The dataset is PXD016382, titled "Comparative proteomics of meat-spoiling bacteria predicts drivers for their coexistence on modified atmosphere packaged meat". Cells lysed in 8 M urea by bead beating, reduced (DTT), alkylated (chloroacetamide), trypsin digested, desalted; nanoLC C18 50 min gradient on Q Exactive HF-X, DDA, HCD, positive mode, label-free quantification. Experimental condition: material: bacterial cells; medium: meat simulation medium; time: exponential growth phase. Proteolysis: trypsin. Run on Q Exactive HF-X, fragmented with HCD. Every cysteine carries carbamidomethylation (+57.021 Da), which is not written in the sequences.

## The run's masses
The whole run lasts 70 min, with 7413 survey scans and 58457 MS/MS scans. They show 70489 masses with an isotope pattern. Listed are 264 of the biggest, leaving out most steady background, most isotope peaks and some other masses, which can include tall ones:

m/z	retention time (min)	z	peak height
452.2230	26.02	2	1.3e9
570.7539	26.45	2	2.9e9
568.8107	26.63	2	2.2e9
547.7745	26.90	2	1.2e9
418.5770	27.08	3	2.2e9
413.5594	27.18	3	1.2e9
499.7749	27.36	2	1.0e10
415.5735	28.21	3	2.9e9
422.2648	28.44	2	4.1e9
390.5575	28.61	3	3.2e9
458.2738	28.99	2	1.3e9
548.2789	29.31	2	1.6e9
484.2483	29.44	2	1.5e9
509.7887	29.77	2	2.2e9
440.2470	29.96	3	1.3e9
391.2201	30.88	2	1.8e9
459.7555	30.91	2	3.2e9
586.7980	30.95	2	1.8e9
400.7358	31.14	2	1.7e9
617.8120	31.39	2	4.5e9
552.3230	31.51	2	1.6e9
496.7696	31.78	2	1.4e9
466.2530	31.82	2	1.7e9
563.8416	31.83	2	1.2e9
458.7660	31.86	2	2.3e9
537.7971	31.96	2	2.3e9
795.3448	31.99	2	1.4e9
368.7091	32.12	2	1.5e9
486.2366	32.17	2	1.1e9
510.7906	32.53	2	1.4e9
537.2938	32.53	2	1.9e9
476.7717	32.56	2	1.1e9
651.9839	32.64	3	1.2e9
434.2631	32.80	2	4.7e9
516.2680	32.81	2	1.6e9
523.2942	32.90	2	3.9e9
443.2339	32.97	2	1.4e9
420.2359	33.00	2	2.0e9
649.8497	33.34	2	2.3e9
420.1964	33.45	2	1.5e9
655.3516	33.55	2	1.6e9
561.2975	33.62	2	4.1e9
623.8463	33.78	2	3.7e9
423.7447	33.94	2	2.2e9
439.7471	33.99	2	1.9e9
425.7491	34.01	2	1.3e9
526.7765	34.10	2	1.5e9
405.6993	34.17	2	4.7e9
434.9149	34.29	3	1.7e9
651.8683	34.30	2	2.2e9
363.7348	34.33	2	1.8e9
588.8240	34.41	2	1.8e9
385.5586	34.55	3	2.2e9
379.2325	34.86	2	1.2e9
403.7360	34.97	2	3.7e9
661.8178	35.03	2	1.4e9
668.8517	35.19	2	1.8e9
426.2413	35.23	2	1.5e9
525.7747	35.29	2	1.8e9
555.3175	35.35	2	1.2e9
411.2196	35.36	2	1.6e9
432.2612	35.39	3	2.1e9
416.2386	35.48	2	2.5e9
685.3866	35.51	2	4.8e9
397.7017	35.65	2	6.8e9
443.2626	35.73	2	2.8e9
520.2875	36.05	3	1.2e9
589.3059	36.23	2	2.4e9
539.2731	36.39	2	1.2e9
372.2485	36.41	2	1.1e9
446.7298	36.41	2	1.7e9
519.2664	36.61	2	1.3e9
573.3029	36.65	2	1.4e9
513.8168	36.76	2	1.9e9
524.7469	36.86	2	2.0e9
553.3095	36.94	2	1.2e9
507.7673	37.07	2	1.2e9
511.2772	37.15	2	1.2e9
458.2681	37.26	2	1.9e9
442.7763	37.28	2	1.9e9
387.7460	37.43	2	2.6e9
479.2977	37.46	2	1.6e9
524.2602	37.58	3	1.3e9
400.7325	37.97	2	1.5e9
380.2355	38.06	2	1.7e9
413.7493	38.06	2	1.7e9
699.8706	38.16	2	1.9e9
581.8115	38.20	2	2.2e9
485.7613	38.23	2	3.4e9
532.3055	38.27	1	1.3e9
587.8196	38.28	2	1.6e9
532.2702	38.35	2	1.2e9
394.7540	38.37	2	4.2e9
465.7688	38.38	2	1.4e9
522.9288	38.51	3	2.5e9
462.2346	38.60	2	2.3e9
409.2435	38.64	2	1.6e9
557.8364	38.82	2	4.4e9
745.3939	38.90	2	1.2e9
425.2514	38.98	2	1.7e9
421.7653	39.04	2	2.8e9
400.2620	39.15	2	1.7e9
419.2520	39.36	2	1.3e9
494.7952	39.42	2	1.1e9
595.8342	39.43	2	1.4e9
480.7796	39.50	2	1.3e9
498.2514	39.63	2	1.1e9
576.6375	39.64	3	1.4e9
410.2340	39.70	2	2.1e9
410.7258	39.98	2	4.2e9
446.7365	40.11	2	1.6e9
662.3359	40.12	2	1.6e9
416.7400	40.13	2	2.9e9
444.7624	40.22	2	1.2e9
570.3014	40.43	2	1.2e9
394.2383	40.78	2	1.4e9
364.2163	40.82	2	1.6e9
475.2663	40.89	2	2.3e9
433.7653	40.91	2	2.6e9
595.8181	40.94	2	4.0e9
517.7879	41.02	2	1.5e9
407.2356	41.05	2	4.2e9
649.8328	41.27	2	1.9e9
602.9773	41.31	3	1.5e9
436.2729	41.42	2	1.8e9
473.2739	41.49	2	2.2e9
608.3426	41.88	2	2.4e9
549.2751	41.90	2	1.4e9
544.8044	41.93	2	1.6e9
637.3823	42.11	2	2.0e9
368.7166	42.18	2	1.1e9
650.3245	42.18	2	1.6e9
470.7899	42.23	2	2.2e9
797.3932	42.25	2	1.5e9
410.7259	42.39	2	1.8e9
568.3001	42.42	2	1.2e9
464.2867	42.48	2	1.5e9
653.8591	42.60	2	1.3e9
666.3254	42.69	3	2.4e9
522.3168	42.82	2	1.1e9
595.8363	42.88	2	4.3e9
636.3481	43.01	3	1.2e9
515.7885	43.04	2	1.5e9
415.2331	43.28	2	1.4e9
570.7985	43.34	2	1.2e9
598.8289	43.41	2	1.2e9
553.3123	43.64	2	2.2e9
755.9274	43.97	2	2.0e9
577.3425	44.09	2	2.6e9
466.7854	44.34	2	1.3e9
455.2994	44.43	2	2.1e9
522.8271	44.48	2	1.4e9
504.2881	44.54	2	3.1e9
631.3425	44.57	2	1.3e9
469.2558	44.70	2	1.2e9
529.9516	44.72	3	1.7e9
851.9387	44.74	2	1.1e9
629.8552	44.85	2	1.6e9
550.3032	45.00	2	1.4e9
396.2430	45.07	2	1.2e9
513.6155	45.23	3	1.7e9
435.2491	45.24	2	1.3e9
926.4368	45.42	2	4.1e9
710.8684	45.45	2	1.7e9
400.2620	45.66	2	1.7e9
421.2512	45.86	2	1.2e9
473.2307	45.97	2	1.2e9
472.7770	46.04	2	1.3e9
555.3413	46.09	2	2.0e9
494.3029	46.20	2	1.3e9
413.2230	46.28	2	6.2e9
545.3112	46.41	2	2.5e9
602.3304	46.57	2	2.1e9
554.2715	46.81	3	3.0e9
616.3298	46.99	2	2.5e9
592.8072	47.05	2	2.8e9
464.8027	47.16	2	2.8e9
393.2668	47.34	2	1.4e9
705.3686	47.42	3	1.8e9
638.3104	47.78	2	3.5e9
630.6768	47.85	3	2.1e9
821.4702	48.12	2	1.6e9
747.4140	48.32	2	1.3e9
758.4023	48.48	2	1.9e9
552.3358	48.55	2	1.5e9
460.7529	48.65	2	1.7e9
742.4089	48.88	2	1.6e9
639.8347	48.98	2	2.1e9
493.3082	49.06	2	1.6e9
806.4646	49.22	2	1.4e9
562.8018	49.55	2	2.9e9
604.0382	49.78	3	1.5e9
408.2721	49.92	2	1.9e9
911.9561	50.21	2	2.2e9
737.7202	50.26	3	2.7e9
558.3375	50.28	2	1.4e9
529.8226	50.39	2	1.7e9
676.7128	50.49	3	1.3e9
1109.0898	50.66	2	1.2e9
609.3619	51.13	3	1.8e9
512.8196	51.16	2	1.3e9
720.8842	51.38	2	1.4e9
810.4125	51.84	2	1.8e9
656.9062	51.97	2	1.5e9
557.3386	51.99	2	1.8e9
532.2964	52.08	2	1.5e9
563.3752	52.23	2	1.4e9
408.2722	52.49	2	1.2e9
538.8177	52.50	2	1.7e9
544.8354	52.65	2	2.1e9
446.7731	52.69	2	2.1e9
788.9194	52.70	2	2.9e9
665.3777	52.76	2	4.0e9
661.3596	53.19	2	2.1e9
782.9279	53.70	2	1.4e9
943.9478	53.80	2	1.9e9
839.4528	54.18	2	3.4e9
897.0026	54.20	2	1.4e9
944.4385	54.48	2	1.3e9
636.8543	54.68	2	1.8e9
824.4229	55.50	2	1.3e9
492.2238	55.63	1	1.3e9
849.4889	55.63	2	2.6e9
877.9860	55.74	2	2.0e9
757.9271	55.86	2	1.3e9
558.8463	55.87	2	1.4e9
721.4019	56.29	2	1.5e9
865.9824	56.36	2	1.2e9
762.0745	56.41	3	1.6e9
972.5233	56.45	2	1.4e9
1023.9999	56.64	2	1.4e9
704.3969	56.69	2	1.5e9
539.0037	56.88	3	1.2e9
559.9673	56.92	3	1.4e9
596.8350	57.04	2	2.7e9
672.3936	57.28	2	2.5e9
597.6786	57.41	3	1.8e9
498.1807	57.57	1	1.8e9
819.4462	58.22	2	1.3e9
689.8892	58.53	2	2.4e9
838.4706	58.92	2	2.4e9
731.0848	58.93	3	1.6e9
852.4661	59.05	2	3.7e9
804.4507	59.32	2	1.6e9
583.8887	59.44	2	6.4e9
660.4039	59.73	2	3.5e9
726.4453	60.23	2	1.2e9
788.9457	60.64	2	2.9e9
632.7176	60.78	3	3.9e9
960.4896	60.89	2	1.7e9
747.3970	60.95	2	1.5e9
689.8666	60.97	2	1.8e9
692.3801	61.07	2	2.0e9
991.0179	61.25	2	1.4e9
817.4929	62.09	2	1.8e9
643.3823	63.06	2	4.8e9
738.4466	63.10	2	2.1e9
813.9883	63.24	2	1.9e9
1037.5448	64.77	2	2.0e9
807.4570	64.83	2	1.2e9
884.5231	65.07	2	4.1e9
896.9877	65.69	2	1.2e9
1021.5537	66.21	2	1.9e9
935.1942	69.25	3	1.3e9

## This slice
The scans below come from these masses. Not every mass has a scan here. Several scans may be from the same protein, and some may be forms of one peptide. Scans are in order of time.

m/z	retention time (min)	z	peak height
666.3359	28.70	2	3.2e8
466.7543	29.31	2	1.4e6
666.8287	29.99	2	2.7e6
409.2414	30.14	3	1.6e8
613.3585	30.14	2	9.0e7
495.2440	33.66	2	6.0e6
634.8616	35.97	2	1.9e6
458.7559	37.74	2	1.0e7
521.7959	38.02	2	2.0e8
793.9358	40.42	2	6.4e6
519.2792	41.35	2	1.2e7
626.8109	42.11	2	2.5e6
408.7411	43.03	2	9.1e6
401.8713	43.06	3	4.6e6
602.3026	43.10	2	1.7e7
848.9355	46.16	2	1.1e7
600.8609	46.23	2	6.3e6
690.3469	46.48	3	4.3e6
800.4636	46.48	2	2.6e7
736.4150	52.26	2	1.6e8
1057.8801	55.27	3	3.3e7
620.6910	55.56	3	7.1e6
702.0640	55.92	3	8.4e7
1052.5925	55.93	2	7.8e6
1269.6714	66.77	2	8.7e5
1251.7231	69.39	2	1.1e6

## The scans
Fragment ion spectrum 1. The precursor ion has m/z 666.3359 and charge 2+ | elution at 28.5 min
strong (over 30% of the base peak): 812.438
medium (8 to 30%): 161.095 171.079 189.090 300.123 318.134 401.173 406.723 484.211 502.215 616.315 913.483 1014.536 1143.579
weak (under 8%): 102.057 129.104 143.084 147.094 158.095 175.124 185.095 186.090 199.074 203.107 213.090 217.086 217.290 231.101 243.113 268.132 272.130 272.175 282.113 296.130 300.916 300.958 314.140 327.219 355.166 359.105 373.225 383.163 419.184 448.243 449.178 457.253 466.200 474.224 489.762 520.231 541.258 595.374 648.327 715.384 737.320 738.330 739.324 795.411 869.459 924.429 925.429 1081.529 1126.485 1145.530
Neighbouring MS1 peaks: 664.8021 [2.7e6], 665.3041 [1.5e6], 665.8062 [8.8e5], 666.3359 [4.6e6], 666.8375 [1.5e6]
Assigned peaks:
175.124  y1
272.175  y2
373.225  y3
616.315  y5
715.384  y6
812.438  y7
406.723  y7²⁺
913.483  y8
457.253  y8²⁺
1014.536  y9
1143.579  y10
189.090  b2
318.134  b3
419.184  b4
520.231  b5
158.095  y1-NH3
795.411  y7-NH3
448.243  y8-H2O²⁺
171.079  b2-H2O
300.123  b3-H2O
401.173  b4-H2O
161.095  a2
185.095  internal TT-H2O
199.074  internal SE-H2O
203.107  internal TT
213.090  internal ET-H2O
217.086  internal SE
231.101  internal ET
102.057  imm(E)
Peptide: TSETTPVNETPR
Probability: 99%

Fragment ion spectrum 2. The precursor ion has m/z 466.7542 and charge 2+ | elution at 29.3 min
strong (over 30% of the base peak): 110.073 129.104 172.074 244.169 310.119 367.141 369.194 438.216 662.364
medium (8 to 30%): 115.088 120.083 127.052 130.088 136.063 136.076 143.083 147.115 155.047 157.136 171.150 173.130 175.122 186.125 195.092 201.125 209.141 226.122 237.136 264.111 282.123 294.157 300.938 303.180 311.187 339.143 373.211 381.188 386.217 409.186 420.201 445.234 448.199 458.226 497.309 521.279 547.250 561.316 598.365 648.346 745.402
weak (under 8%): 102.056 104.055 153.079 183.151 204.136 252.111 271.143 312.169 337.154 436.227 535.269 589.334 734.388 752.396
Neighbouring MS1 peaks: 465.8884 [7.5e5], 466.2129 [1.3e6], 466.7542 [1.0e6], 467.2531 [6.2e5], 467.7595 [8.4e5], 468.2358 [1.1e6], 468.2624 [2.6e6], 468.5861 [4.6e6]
Assigned peaks:
147.115  y1
244.169  y2
561.316  y5
662.364  y6
172.074  b2
271.143  b3
129.104  y1-H2O
130.088  y1-NH3
598.365  y6-CH4SO
155.047  b2-NH3
104.055  imm(M)
Peptide: GNVTGIM(+15.99)PK
Probability: 99%

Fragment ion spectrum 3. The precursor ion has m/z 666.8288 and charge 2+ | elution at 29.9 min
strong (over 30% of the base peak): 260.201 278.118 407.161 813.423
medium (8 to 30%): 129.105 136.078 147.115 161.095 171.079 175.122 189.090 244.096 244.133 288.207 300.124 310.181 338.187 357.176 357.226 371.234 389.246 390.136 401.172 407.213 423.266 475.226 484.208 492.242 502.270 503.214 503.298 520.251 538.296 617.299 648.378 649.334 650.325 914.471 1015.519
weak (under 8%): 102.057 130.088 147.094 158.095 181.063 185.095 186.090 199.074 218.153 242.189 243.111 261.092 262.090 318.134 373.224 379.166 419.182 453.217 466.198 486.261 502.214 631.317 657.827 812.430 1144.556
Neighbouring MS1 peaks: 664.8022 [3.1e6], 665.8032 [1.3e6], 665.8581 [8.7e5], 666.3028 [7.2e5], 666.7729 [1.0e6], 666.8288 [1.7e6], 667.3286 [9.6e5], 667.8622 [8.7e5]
Relative to scan 1, this peptide measures about 0.99 Da heavier. Recurring here: that scan's b2, b3, b4, y1 and y3. Moved by the same mass, divided by the ion's charge: scan 1's y5 to 617.299, y7 to 813.423, y7²⁺ to 407.213, y8 to 914.471, y9 to 1015.519.
Assigned peaks:
175.122  y1
373.224  y3
502.270  y4
617.299  y5
813.423  y7
407.213  y7²⁺
914.471  y8
1015.519  y9
1144.556  y10
189.090  b2
318.134  b3
419.182  b4
158.095  y1-NH3
171.079  b2-H2O
300.124  b3-H2O
401.172  b4-H2O
161.095  a2
657.827  precursor-H2O²⁺
102.057  imm(E)
Peptide: TSETTPVN(+0.98)ETPR
Probability: 99%

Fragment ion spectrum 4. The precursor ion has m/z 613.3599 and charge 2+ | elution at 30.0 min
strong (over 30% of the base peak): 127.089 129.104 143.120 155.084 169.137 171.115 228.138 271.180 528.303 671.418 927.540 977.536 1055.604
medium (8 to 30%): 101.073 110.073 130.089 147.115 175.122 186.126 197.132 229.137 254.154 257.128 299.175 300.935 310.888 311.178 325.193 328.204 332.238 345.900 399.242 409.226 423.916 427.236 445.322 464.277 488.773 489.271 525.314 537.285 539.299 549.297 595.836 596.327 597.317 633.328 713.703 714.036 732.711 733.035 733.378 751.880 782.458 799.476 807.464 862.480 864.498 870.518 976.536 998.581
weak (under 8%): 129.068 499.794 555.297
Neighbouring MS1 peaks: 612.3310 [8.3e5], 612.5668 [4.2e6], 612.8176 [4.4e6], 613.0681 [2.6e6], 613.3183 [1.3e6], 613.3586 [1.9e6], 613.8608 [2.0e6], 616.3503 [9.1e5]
Assigned peaks:
147.115  y1
332.238  y3
445.322  y4
671.418  y6
799.476  y7
870.518  y8
927.540  y9
464.277  y9²⁺
998.581  y10
499.794  y10²⁺
1055.604  y11
528.303  y11²⁺
171.115  b2
228.138  b3
299.175  b4
427.236  b6
555.297  b7
129.104  y1-H2O
130.089  y1-NH3
782.458  y7-NH3
409.226  b6-H2O
537.285  b7-H2O
143.120  a2
271.180  a4
399.242  a6
129.068  internal GA
186.126  internal GK
257.128  internal GAQ
525.314  internal PEIGK
101.073  imm(Q)
Peptide: GLGAGAQPEIGKK
Probability: 99%

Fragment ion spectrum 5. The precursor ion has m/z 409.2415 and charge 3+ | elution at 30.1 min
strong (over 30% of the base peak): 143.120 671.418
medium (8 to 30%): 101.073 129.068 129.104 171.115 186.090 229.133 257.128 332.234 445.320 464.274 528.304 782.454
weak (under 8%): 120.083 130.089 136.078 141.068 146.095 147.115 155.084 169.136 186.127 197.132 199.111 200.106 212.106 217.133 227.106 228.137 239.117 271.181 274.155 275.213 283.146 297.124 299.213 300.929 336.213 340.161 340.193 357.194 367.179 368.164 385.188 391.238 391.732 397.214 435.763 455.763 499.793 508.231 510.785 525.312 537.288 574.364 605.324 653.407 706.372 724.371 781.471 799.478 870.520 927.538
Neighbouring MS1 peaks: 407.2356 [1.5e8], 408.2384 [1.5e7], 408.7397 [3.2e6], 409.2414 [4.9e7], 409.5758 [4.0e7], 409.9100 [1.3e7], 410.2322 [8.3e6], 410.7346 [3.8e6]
The same neutral mass as scan 4, at another charge and at about the same time. Shared peaks include that scan's y4, y6, y7, y8, y9, y9²⁺, y10²⁺ and y11²⁺.
Assigned peaks:
147.115  y1
275.213  y2
332.234  y3
445.320  y4
574.364  y5
671.418  y6
336.213  y6²⁺
799.478  y7
870.520  y8
435.763  y8²⁺
927.538  y9
464.274  y9²⁺
499.793  y10²⁺
528.304  y11²⁺
171.115  b2
228.137  b3
129.104  y1-H2O
130.089  y1-NH3
653.407  y6-H2O
781.471  y7-H2O
782.454  y7-NH3
391.238  y7-H2O²⁺
391.732  y7-NH3²⁺
455.763  y9-NH3²⁺
537.288  b7-H2O
143.120  a2
129.068  internal GA
186.090  internal GAG
186.127  internal GK
199.111  internal PE-CO
200.106  internal AQ
227.106  internal PE
257.128  internal GAQ
299.213  internal IGK
340.193  internal PEI
397.214  internal PEIG
525.312  internal PEIGK
101.073  imm(Q)
Peptide: GLGAGAQPEIGKK
Probability: 99%

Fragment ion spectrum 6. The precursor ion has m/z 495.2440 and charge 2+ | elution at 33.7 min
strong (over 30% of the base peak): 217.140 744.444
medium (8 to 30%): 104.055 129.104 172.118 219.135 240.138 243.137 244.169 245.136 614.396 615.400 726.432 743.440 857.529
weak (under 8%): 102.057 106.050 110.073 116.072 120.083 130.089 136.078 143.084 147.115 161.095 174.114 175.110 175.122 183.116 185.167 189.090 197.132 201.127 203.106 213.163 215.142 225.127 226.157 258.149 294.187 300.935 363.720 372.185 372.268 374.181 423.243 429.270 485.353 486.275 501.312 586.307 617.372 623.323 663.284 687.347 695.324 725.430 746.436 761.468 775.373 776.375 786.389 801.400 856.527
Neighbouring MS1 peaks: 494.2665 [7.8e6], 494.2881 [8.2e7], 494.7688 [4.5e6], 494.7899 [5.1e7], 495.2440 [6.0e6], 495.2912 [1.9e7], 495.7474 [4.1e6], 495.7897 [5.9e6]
Assigned peaks:
175.122  y1
423.243  y3
586.307  y4
687.347  y5
801.400  y6
189.090  b2
161.095  a2
120.083  imm(F)
136.078  imm(Y)
Peptide: STNTYFTR
Probability: 90%
Further peaks fit a co-eluting peptide: MIEIEKPK/2 at m/z 494.29, with y1 147.115, y2 244.169, b2 245.136, y3 372.268, b3 374.181, y4 501.312, y5 614.396, y6 743.440, y7 856.527

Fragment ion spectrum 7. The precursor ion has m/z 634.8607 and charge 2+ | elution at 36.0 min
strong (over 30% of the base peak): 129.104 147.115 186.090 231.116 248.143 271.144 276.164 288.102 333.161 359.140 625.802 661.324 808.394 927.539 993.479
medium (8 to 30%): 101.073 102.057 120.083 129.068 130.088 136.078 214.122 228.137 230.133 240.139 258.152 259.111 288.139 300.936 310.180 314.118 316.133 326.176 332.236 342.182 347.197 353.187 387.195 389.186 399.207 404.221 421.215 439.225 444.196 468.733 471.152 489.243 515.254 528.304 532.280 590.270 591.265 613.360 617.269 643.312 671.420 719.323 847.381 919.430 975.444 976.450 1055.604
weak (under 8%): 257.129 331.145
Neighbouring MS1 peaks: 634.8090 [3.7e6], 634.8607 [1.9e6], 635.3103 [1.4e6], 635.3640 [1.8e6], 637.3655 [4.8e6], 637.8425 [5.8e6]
Relative to scan 4, the neutral mass is about 43.00 Da heavier. Recurring here: that scan's y1, y3, y6, y9, y11 and y11²⁺. Moved by the same mass: that scan's b2 to 214.122, b3 to 271.144, b4 to 342.182.
Assigned peaks:
147.115  y1
332.236  y3
671.420  y6
927.539  y9
1055.604  y11
528.304  y11²⁺
214.122  b2
271.144  b3
342.182  b4
399.207  b5
129.104  y1-H2O
130.088  y1-NH3
101.073  imm(Q)
102.057  imm(E)
Peptide: (+43.01)-GLGAGAQPEIGKK
Probability: 75%

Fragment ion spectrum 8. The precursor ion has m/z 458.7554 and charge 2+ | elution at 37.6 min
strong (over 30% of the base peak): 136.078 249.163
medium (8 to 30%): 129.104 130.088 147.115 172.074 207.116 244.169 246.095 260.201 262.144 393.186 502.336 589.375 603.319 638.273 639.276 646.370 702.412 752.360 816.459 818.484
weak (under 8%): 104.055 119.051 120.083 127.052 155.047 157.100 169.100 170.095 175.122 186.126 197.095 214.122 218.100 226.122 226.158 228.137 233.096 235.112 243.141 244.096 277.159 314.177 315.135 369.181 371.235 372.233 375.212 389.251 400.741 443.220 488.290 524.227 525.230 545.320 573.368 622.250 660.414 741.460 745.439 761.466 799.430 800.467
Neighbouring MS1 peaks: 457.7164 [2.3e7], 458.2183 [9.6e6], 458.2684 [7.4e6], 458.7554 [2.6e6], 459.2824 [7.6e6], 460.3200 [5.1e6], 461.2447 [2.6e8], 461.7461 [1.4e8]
Against scan 2, the neutral mass is about 16.00 Da lighter. Recurring here: scan 2's b2, y1 and y2. Moved by the same mass: that scan's y5 to 545.320, y6 to 646.370.
Assigned peaks:
147.115  y1
244.169  y2
375.212  y3
545.320  y5
646.370  y6
745.439  y7
172.074  b2
129.104  y1-H2O
130.088  y1-NH3
226.158  y2-H2O
155.047  b2-NH3
104.055  imm(M)
Peptide: GNVTGIMPK
Probability: 99%
Further peaks fit a co-eluting peptide: VGTASLITR/2 at m/z 459.28, with b2 157.100, y1 175.122, y5 589.375, y6 660.414, y7 761.466, y8 818.484

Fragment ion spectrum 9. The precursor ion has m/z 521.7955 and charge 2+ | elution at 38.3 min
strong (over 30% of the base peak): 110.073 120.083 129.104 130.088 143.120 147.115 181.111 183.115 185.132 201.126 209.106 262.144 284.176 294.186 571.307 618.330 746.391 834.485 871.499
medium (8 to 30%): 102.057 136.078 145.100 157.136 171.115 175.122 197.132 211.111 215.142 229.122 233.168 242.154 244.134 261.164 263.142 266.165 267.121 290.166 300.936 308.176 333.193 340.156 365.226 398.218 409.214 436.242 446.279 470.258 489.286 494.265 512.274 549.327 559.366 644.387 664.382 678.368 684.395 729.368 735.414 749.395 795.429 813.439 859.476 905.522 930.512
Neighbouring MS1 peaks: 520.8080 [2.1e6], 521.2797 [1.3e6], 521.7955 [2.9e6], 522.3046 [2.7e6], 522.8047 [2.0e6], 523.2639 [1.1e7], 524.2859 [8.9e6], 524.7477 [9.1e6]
Assigned peaks:
147.115  y1
294.186  y2
365.226  y3
494.265  y4
664.382  y6
735.414  y7
834.485  y8
905.522  y9
209.106  b2
308.176  b3
549.327  b6
678.368  b7
129.104  y1-H2O
130.088  y1-NH3
290.166  b3-H2O
181.111  a2
242.154  internal AVA
102.057  imm(E)
110.073  imm(H)
120.083  imm(F)
Peptide: HAVAGIEAFK
Probability: 99%

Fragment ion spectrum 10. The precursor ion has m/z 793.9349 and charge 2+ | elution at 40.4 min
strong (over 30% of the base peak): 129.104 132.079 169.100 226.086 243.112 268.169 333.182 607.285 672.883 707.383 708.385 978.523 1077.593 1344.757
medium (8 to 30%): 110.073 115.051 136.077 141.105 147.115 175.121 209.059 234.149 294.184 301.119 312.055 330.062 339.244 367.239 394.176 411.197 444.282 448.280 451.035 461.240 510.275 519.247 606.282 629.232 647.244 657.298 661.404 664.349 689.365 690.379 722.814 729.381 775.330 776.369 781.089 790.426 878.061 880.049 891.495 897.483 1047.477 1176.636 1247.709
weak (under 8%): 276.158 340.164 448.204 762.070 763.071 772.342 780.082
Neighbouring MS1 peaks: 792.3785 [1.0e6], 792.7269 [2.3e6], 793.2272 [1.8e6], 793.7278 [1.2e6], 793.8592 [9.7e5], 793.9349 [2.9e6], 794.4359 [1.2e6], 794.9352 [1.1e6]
Assigned peaks:
147.115  y1
234.149  y2
448.280  y4
661.404  y6
790.426  y7
891.495  y8
978.523  y9
1077.593  y10
1247.709  y12
1344.757  y13
672.883  y13²⁺
243.112  b2
340.164  b3
411.197  b4
510.275  b5
129.104  y1-H2O
226.086  b2-NH3
394.176  b4-NH3
268.169  internal PAV
367.239  internal PAVV
Peptide: NQPAVVSTENVTLSK
Probability: 99%

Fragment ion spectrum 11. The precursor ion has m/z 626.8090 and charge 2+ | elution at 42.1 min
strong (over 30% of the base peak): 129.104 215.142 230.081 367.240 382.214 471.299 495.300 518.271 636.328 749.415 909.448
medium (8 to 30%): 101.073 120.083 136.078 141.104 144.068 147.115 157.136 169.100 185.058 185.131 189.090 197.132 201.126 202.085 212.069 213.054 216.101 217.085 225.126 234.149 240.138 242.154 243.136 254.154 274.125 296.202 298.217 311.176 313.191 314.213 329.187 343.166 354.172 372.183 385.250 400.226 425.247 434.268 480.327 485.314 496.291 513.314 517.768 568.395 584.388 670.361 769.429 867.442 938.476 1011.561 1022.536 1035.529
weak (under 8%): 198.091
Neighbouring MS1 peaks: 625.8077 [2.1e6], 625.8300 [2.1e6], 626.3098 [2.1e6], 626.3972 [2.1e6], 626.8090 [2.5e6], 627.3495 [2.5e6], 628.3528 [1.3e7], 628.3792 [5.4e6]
Assigned peaks:
147.115  y1
234.149  y2
434.268  y4
636.328  y6
749.415  y7
909.448  y8
1022.536  y9
230.081  b2
343.166  b3
129.104  y1-H2O
212.069  b2-H2O
213.054  b2-NH3
202.085  a2
Peptide: DNICISDSLSK via the M+1 peak
Probability: 99%

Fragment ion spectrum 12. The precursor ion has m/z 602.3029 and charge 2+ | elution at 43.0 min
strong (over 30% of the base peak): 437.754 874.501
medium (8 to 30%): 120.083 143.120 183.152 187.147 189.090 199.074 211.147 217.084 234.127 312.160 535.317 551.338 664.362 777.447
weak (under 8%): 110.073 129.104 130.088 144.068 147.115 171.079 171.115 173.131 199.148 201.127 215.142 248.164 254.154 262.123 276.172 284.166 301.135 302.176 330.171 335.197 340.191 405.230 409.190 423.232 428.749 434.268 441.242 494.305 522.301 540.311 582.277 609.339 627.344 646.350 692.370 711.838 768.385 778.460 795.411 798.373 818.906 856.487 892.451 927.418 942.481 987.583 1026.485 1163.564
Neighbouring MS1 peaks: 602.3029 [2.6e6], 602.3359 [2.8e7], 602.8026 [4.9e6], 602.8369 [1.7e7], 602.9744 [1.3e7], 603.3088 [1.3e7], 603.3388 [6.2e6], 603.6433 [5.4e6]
Assigned peaks:
147.115  y1
551.338  y5
276.172  y5²⁺
795.411  y7
942.481  y8
262.123  b2
409.190  b3
129.104  y1-H2O
130.088  y1-NH3
234.127  a2
110.073  imm(H)
120.083  imm(F)
Peptide: NFFEDPGLHK
Probability: 99%
Further peaks fit a co-eluting peptide: DTIPIETVSTK/2 at m/z 602.34, with b2 217.084, y2 248.164, b3 330.171, y3 335.197, y4 434.268, y5 535.317, b5 540.311, y6 664.362, y7 777.447, y8 874.501, y9 987.583

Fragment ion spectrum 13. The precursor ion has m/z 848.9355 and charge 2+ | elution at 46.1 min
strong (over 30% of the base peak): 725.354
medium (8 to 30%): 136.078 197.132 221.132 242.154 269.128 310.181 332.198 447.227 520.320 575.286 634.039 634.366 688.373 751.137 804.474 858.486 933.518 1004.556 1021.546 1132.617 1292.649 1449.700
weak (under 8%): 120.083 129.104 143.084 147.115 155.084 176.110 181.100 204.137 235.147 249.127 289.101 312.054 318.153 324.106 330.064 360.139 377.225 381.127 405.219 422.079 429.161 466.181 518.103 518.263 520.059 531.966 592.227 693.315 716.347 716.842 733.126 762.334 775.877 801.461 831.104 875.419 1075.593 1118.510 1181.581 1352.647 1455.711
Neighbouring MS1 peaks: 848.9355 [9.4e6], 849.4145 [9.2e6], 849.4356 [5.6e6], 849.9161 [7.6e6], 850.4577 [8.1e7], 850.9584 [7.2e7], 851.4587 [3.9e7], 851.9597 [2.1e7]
Assigned peaks:
147.115  y1
310.181  y2
520.320  y4
634.366  y5
804.474  y7
933.518  y8
1004.556  y9
1075.593  y10
1132.617  y11
1292.649  y12
1455.711  y13
143.084  b2
242.154  b3
405.219  b4
693.315  b7
129.104  y1-H2O
377.225  a4
289.101  internal CGA
360.139  internal CGAA
381.127  internal YCG
136.078  imm(Y)
Peptide: AAVYCGAAEGINPIYK
Probability: 99%

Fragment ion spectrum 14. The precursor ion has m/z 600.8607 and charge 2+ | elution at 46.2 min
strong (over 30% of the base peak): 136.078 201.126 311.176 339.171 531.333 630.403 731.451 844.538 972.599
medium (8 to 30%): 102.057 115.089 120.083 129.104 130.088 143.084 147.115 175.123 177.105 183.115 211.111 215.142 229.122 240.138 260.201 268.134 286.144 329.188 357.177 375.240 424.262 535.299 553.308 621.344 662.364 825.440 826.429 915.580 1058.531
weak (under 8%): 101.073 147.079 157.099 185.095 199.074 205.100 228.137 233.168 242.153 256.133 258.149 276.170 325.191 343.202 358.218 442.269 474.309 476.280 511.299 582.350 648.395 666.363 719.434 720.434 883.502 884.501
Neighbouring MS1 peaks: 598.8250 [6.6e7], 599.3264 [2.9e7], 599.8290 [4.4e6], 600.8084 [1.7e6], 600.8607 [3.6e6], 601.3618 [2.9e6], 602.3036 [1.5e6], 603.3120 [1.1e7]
Assigned peaks:
175.123  y1
276.170  y2
375.240  y3
474.309  y4
531.333  y5
630.403  y6
731.451  y7
844.538  y8
915.580  y9
972.599  y10
229.122  b2
286.144  b3
211.111  b2-H2O
268.134  b3-H2O
339.171  b4-H2O
553.308  b6-H2O
102.057  a1
201.126  a2
258.149  a3
129.104  internal VG-CO
157.099  internal VG
215.142  internal LT
228.137  internal VGA
242.153  internal GAL
343.202  internal GALT
Peptide: EVGALTVGVVTR
Probability: 99%

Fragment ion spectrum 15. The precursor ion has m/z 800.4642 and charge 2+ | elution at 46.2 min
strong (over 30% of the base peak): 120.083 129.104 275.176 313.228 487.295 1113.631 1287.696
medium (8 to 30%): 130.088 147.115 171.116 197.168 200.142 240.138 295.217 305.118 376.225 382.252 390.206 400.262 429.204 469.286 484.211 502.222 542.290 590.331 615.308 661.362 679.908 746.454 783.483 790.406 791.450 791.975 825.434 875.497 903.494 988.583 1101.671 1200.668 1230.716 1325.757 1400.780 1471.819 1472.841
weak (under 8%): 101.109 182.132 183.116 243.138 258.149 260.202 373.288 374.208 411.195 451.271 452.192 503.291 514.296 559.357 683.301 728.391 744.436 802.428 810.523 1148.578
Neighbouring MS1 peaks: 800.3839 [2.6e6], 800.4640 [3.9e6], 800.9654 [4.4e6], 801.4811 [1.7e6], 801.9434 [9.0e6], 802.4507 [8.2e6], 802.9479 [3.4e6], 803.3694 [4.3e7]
Assigned peaks:
147.115  y1
275.176  y3
390.206  y4
503.291  y5
661.362  y7
790.406  y8
903.494  y9
1113.631  y11
1200.668  y12
1287.696  y13
1400.780  y14
1471.819  y15
200.142  b2
313.228  b3
400.262  b4
487.295  b5
810.523  b8
1325.757  b13
129.104  y1-H2O
130.088  y1-NH3
258.149  y3-NH3
182.132  b2-H2O
183.116  b2-NH3
295.217  b3-H2O
382.252  b4-H2O
469.286  b5-H2O
101.109  a1
243.138  internal LE
Peptide: KAISSPLLEASIDGAK
Probability: 99%

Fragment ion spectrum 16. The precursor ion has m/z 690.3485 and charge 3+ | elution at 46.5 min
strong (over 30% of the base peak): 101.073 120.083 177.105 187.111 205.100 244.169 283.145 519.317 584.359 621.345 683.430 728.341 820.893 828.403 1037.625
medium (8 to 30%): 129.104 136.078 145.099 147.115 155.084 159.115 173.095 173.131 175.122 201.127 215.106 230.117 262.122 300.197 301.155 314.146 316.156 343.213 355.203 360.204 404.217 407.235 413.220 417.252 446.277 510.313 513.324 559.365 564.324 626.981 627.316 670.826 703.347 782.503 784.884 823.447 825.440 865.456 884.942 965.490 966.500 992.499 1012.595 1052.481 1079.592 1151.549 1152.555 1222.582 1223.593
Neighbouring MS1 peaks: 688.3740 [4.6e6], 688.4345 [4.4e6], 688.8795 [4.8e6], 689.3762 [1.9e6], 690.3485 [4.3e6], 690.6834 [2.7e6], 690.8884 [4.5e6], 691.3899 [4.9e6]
Assigned peaks:
147.115  y1
244.169  y2
407.235  y3
992.499  y8
670.826  y11²⁺
728.341  y12²⁺
784.884  y13²⁺
828.403  y14²⁺
884.942  y15²⁺
173.095  b2
301.155  b3
129.104  y1-H2O
155.084  b2-H2O
283.145  b3-H2O
145.099  a2
316.156  internal SIN(+0.98)
101.073  imm(Q)
136.078  imm(Y)
Peptide: ATQLSIN(+0.98)GQYHDLGYYPK
Probability: 98%

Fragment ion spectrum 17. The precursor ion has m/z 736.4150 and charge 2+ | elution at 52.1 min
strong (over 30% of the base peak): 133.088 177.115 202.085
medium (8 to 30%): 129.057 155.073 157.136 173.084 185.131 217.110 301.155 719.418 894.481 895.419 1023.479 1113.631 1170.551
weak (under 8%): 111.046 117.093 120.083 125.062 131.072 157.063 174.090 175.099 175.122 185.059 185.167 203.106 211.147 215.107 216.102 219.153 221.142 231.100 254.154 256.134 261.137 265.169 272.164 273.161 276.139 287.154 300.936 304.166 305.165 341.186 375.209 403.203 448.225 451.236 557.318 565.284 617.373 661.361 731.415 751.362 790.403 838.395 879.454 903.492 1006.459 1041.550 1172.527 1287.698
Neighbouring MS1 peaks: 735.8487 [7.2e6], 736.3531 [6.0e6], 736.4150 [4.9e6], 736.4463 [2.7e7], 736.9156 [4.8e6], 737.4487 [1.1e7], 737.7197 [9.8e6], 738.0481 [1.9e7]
Compared with scan 15, this peptide measures about 128.10 Da lighter. Shared peaks include that scan's y7, y8, y9, y11 and y13. Moved by the same mass: that scan's b3 to 185.131 (b2 here), b4 to 272.164 (b3 here).
Assigned peaks:
661.361  y7
790.403  y8
903.492  y9
1113.631  y11
557.318  y11²⁺
1287.698  y13
185.131  b2
272.164  b3
254.154  b3-H2O
341.186  b4-H2O
157.136  a2
Peptide: AISSPLLEASIDGAK
Probability: 90%
Further peaks fit a co-eluting peptide: SNVFQGSWNFER/2 at m/z 735.85, with y1 175.122, b2 202.085, b3 301.155, y2 304.166, b4 448.225, y3 451.236, y4 565.284, y5 751.362, y6 838.395, y7 895.419, y8 1023.479, y9 1170.551

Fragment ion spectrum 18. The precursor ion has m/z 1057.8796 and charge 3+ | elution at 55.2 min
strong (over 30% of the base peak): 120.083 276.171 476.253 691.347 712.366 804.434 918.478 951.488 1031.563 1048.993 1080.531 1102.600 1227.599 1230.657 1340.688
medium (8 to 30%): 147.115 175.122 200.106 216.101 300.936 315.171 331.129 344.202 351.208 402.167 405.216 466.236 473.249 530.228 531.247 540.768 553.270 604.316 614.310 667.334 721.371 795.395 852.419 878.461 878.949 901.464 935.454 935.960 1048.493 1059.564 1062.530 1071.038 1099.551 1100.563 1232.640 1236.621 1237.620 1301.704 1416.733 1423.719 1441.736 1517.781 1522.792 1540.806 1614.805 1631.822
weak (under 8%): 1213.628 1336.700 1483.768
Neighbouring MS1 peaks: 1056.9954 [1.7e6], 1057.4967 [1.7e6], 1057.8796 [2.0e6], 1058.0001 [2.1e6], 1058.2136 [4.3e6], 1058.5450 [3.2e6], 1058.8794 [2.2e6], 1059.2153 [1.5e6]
Assigned peaks:
175.122  y1
276.171  y2
405.216  y3
476.253  y4
604.316  y5
691.347  y6
804.434  y7
918.478  y8
1031.563  y9
1102.600  y10
1230.657  y11
1301.704  y12
1416.733  y13
1517.781  y14
1631.822  y15
667.334  b6
795.395  b7
852.419  b8
951.488  b9
1080.531  b10
540.768  b10²⁺
1227.599  b11
614.310  b11²⁺
1340.688  b12
1441.736  b13
721.371  b13²⁺
1540.806  b14
878.461  b16²⁺
935.960  b17²⁺
1071.038  b20²⁺
1213.628  y11-NH3
1614.805  y15-NH3
1062.530  b10-H2O
1423.719  b13-H2O
712.366  b13-H2O²⁺
1522.792  b14-H2O
1232.640  b23-NH3²⁺
200.106  internal AQ
216.101  internal NT
315.171  internal TVN
331.129  internal NTD
402.167  internal NTDA
120.083  imm(F)
Peptide: MIEHGVQGVEFITVNTDAQALNLSQAETR
Probability: 99%
Further peaks fit a co-eluting peptide: EDGDDVFVHFSAIQSDGFK/2 at m/z 1057.00, with y1 147.115, y3 351.208, y4 466.236, y5 553.270, y11 1236.621

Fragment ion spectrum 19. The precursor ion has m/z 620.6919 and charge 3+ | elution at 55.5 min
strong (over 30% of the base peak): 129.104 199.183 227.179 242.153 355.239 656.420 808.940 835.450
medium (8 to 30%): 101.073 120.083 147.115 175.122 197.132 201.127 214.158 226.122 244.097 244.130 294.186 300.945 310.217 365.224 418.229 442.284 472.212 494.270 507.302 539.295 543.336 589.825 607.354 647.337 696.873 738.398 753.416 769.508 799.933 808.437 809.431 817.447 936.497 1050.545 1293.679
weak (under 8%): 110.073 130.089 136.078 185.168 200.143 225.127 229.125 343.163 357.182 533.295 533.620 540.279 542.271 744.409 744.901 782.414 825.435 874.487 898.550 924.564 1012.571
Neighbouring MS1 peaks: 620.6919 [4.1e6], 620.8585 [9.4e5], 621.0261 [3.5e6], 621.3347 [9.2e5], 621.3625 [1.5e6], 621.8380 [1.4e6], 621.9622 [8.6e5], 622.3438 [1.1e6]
Assigned peaks:
147.115  y1
294.186  y2
365.224  y3
494.270  y4
607.354  y5
738.398  y6
835.450  y7
418.229  y7²⁺
936.497  y8
1050.545  y9
589.825  y10²⁺
1293.679  y11
647.337  y11²⁺
696.873  y12²⁺
753.416  y13²⁺
817.447  y14²⁺
227.179  b2
355.239  b3
924.564  b8
129.104  y1-H2O
130.089  y1-NH3
744.409  y13-H2O²⁺
744.901  y13-NH3²⁺
808.437  y14-H2O²⁺
808.940  y14-NH3²⁺
199.183  a2
214.158  internal LQ-CO
242.153  internal LQ
542.271  internal PMLEA
101.073  imm(Q)
120.083  imm(F)
Peptide: LLQIVDKNTPMLEAFK
Probability: 99%

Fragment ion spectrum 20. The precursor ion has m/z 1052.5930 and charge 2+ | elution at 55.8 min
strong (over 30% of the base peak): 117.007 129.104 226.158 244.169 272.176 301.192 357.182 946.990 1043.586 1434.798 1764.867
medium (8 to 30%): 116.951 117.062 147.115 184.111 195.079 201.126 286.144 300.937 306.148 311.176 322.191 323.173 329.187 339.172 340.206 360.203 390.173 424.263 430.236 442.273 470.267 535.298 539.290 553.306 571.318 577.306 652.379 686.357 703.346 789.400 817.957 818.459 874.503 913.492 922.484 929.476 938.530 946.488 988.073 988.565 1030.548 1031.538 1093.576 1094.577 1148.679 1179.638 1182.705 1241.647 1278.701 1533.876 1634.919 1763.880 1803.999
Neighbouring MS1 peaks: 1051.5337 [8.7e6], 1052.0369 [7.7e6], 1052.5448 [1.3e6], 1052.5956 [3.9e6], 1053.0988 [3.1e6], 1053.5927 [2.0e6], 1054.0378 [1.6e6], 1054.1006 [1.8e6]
Compared with scan 14, the neutral mass is about 903.46 Da heavier. The peaks in common include scan 14's b3. Moved by the same mass: scan 14's y2 to 1179.638 (y10 here), y3 to 1278.701 (y11 here), y5 to 1434.798 (y13 here), y6 to 1533.876 (y14 here), y7 to 1634.919 (y15 here).
Assigned peaks:
147.115  y1
244.169  y2
301.192  y3
430.236  y4
577.306  y5
922.484  y8
1179.638  y10
1278.701  y11
1434.798  y13
1533.876  y14
1634.919  y15
817.957  y15²⁺
874.503  y16²⁺
938.530  y18²⁺
988.073  y19²⁺
286.144  b3
357.182  b4
470.267  b5
571.318  b6
1182.705  b12
1803.999  b17
129.104  y1-H2O
226.158  y2-H2O
339.172  b4-H2O
553.306  b6-H2O
652.379  b7-H2O
201.126  a2
329.187  a4
442.273  a5
1043.586  precursor-H2O²⁺
818.459  y15²⁺+i
Peptide: EVGALTVGVVTRPFTFEGPK
Probability: 99%

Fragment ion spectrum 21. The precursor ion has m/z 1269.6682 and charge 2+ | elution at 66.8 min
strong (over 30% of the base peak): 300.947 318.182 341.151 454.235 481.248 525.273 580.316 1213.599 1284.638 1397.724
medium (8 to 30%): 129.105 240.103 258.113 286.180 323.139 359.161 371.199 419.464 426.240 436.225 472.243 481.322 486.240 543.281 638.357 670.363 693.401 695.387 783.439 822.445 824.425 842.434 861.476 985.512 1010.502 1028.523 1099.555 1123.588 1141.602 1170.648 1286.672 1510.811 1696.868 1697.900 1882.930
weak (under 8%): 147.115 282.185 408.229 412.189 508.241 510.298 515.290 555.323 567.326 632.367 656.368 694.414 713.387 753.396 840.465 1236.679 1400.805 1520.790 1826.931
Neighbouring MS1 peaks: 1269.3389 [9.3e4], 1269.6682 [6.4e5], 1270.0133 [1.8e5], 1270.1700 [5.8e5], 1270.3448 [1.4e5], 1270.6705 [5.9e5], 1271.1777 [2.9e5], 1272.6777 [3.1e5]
Assigned peaks:
147.115  y1
318.182  y4
481.248  y5
580.316  y6
693.401  y7
822.445  y8
985.512  y9
1099.555  y10
1213.599  y11
1284.638  y12
1397.724  y13
1510.811  y14
1696.868  y15
1882.930  y17
258.113  b2
359.161  b3
472.243  b4
543.281  b5
656.368  b6
713.387  b7
842.434  b8
1028.523  b9
1141.602  b10
129.105  y1-H2O
240.103  b2-H2O
341.151  b3-H2O
454.235  b4-H2O
525.273  b5-H2O
638.357  b6-H2O
695.387  b7-H2O
824.425  b8-H2O
1010.502  b9-H2O
1123.588  b10-H2O
1236.679  b11-H2O
515.290  a5
286.180  internal TIA
371.199  internal ALGE
486.240  internal LGEW
Peptide: EQTIALGEWLLANNYELVYGGGK
Probability: 99%

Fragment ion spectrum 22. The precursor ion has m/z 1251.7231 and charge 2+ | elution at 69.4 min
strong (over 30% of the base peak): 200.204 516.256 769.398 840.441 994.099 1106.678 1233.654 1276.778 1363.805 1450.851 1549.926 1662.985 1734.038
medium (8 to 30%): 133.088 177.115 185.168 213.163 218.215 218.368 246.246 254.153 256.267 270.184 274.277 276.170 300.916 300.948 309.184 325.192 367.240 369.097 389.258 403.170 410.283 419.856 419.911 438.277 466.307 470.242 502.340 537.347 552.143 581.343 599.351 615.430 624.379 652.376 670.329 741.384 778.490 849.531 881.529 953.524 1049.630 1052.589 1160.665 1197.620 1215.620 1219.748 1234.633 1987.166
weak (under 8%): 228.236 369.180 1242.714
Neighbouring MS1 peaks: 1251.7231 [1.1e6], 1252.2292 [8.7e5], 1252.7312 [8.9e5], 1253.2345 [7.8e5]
Assigned peaks:
276.170  y2
389.258  y3
502.340  y4
615.430  y5
778.490  y6
849.531  y7
1049.630  y9
1106.678  y10
1219.748  y11
1276.778  y12
1363.805  y13
1450.851  y14
1549.926  y15
1662.985  y16
1734.038  y17
1987.166  y20
994.099  y20²⁺
213.163  b2
270.184  b3
516.256  b5
670.329  b7
769.398  b8
840.441  b9
953.524  b10
1052.589  b11
185.168  a2
1242.714  precursor-H2O²⁺
254.153  internal PGV
325.192  internal PGVA
369.180  internal DPGV
403.170  internal VGMD
438.277  internal PGVAL
537.347  internal PGVALV
Peptide: LVGMDPGVALVSSGLGSLAYILITR
Probability: 99%

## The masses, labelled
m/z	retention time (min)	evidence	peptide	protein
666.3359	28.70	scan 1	TSETTPVNETPR	ftsZ
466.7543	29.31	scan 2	GNVTGIM(+15.99)PK	Cytokinin riboside 5'-monophosphate phosphoribohydrolase (A0A1D2KTI9)
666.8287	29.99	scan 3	TSETTPVN(+0.98)ETPR	ftsZ
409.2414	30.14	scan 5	GLGAGAQPEIGKK	ftsZ
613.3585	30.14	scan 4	GLGAGAQPEIGKK	ftsZ
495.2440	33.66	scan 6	STNTYFTR	Copper ABC transporter permease (A0A1D2LZ09)
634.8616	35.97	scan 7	(+43.01)-GLGAGAQPEIGKK (uncertain)	ftsZ, if the peptide is right
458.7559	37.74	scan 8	GNVTGIMPK	Cytokinin riboside 5'-monophosphate phosphoribohydrolase (A0A1D2KTI9)
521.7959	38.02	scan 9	HAVAGIEAFK	ftsZ
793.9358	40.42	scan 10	NQPAVVSTENVTLSK	Copper ABC transporter permease (A0A1D2LZ09)
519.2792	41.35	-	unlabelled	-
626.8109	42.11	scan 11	DNICISDSLSK via the M+1 peak	Cytokinin riboside 5'-monophosphate phosphoribohydrolase (A0A1D2KTI9)
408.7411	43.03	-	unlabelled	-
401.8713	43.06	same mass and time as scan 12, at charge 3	NFFEDPGLHK	pyrP
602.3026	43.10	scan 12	NFFEDPGLHK	pyrP
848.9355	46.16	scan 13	AAVYCGAAEGINPIYK	Cytokinin riboside 5'-monophosphate phosphoribohydrolase (A0A1D2KTI9)
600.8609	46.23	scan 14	EVGALTVGVVTR	ftsZ
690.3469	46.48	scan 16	ATQLSIN(+0.98)GQYHDLGYYPK	Copper ABC transporter permease (A0A1D2LZ09)
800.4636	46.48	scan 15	KAISSPLLEASIDGAK	ftsZ
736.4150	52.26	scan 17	AISSPLLEASIDGAK	ftsZ
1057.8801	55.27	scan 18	MIEHGVQGVEFITVNTDAQALNLSQAETR	ftsZ
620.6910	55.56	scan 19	LLQIVDKNTPMLEAFK	ftsZ
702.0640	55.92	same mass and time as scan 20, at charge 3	EVGALTVGVVTRPFTFEGPK	ftsZ
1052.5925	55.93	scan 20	EVGALTVGVVTRPFTFEGPK	ftsZ
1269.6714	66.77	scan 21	EQTIALGEWLLANNYELVYGGGK	Cytokinin riboside 5'-monophosphate phosphoribohydrolase (A0A1D2KTI9)
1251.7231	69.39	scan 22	LVGMDPGVALVSSGLGSLAYILITR	pyrP

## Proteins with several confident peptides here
- Scans 1, 3, 4, 5, 9, 14, 15, 17, 18, 19 and 20: 9 peptides of Cell division protein FtsZ (ftsZ, A0A1D2K4K9). These scans cover residues 30-58, 68-80, 123-142, 146-155, 169-184, 243-258 and 342-353 of its 376 residues. Scan 7 may belong here too.
- Scans 2, 8, 11, 13 and 21: 4 peptides of Cytokinin riboside 5'-monophosphate phosphoribohydrolase (CNY62_05865, A0A1D2KTI9). These scans cover residues 4-42, 58-66 and 161-171 of its 188 residues.
- Scans 6, 10 and 16: 3 peptides of Copper ABC transporter permease (CNY62_04030, A0A1D2LZ09). These scans cover residues 630-652 and 711-728 of its 870 residues.
- Scans 12 and 22: 2 peptides of Uracil permease (pyrP, A0A1D2LDV1). These scans cover residues 40-64 and 265-274 of its 424 residues.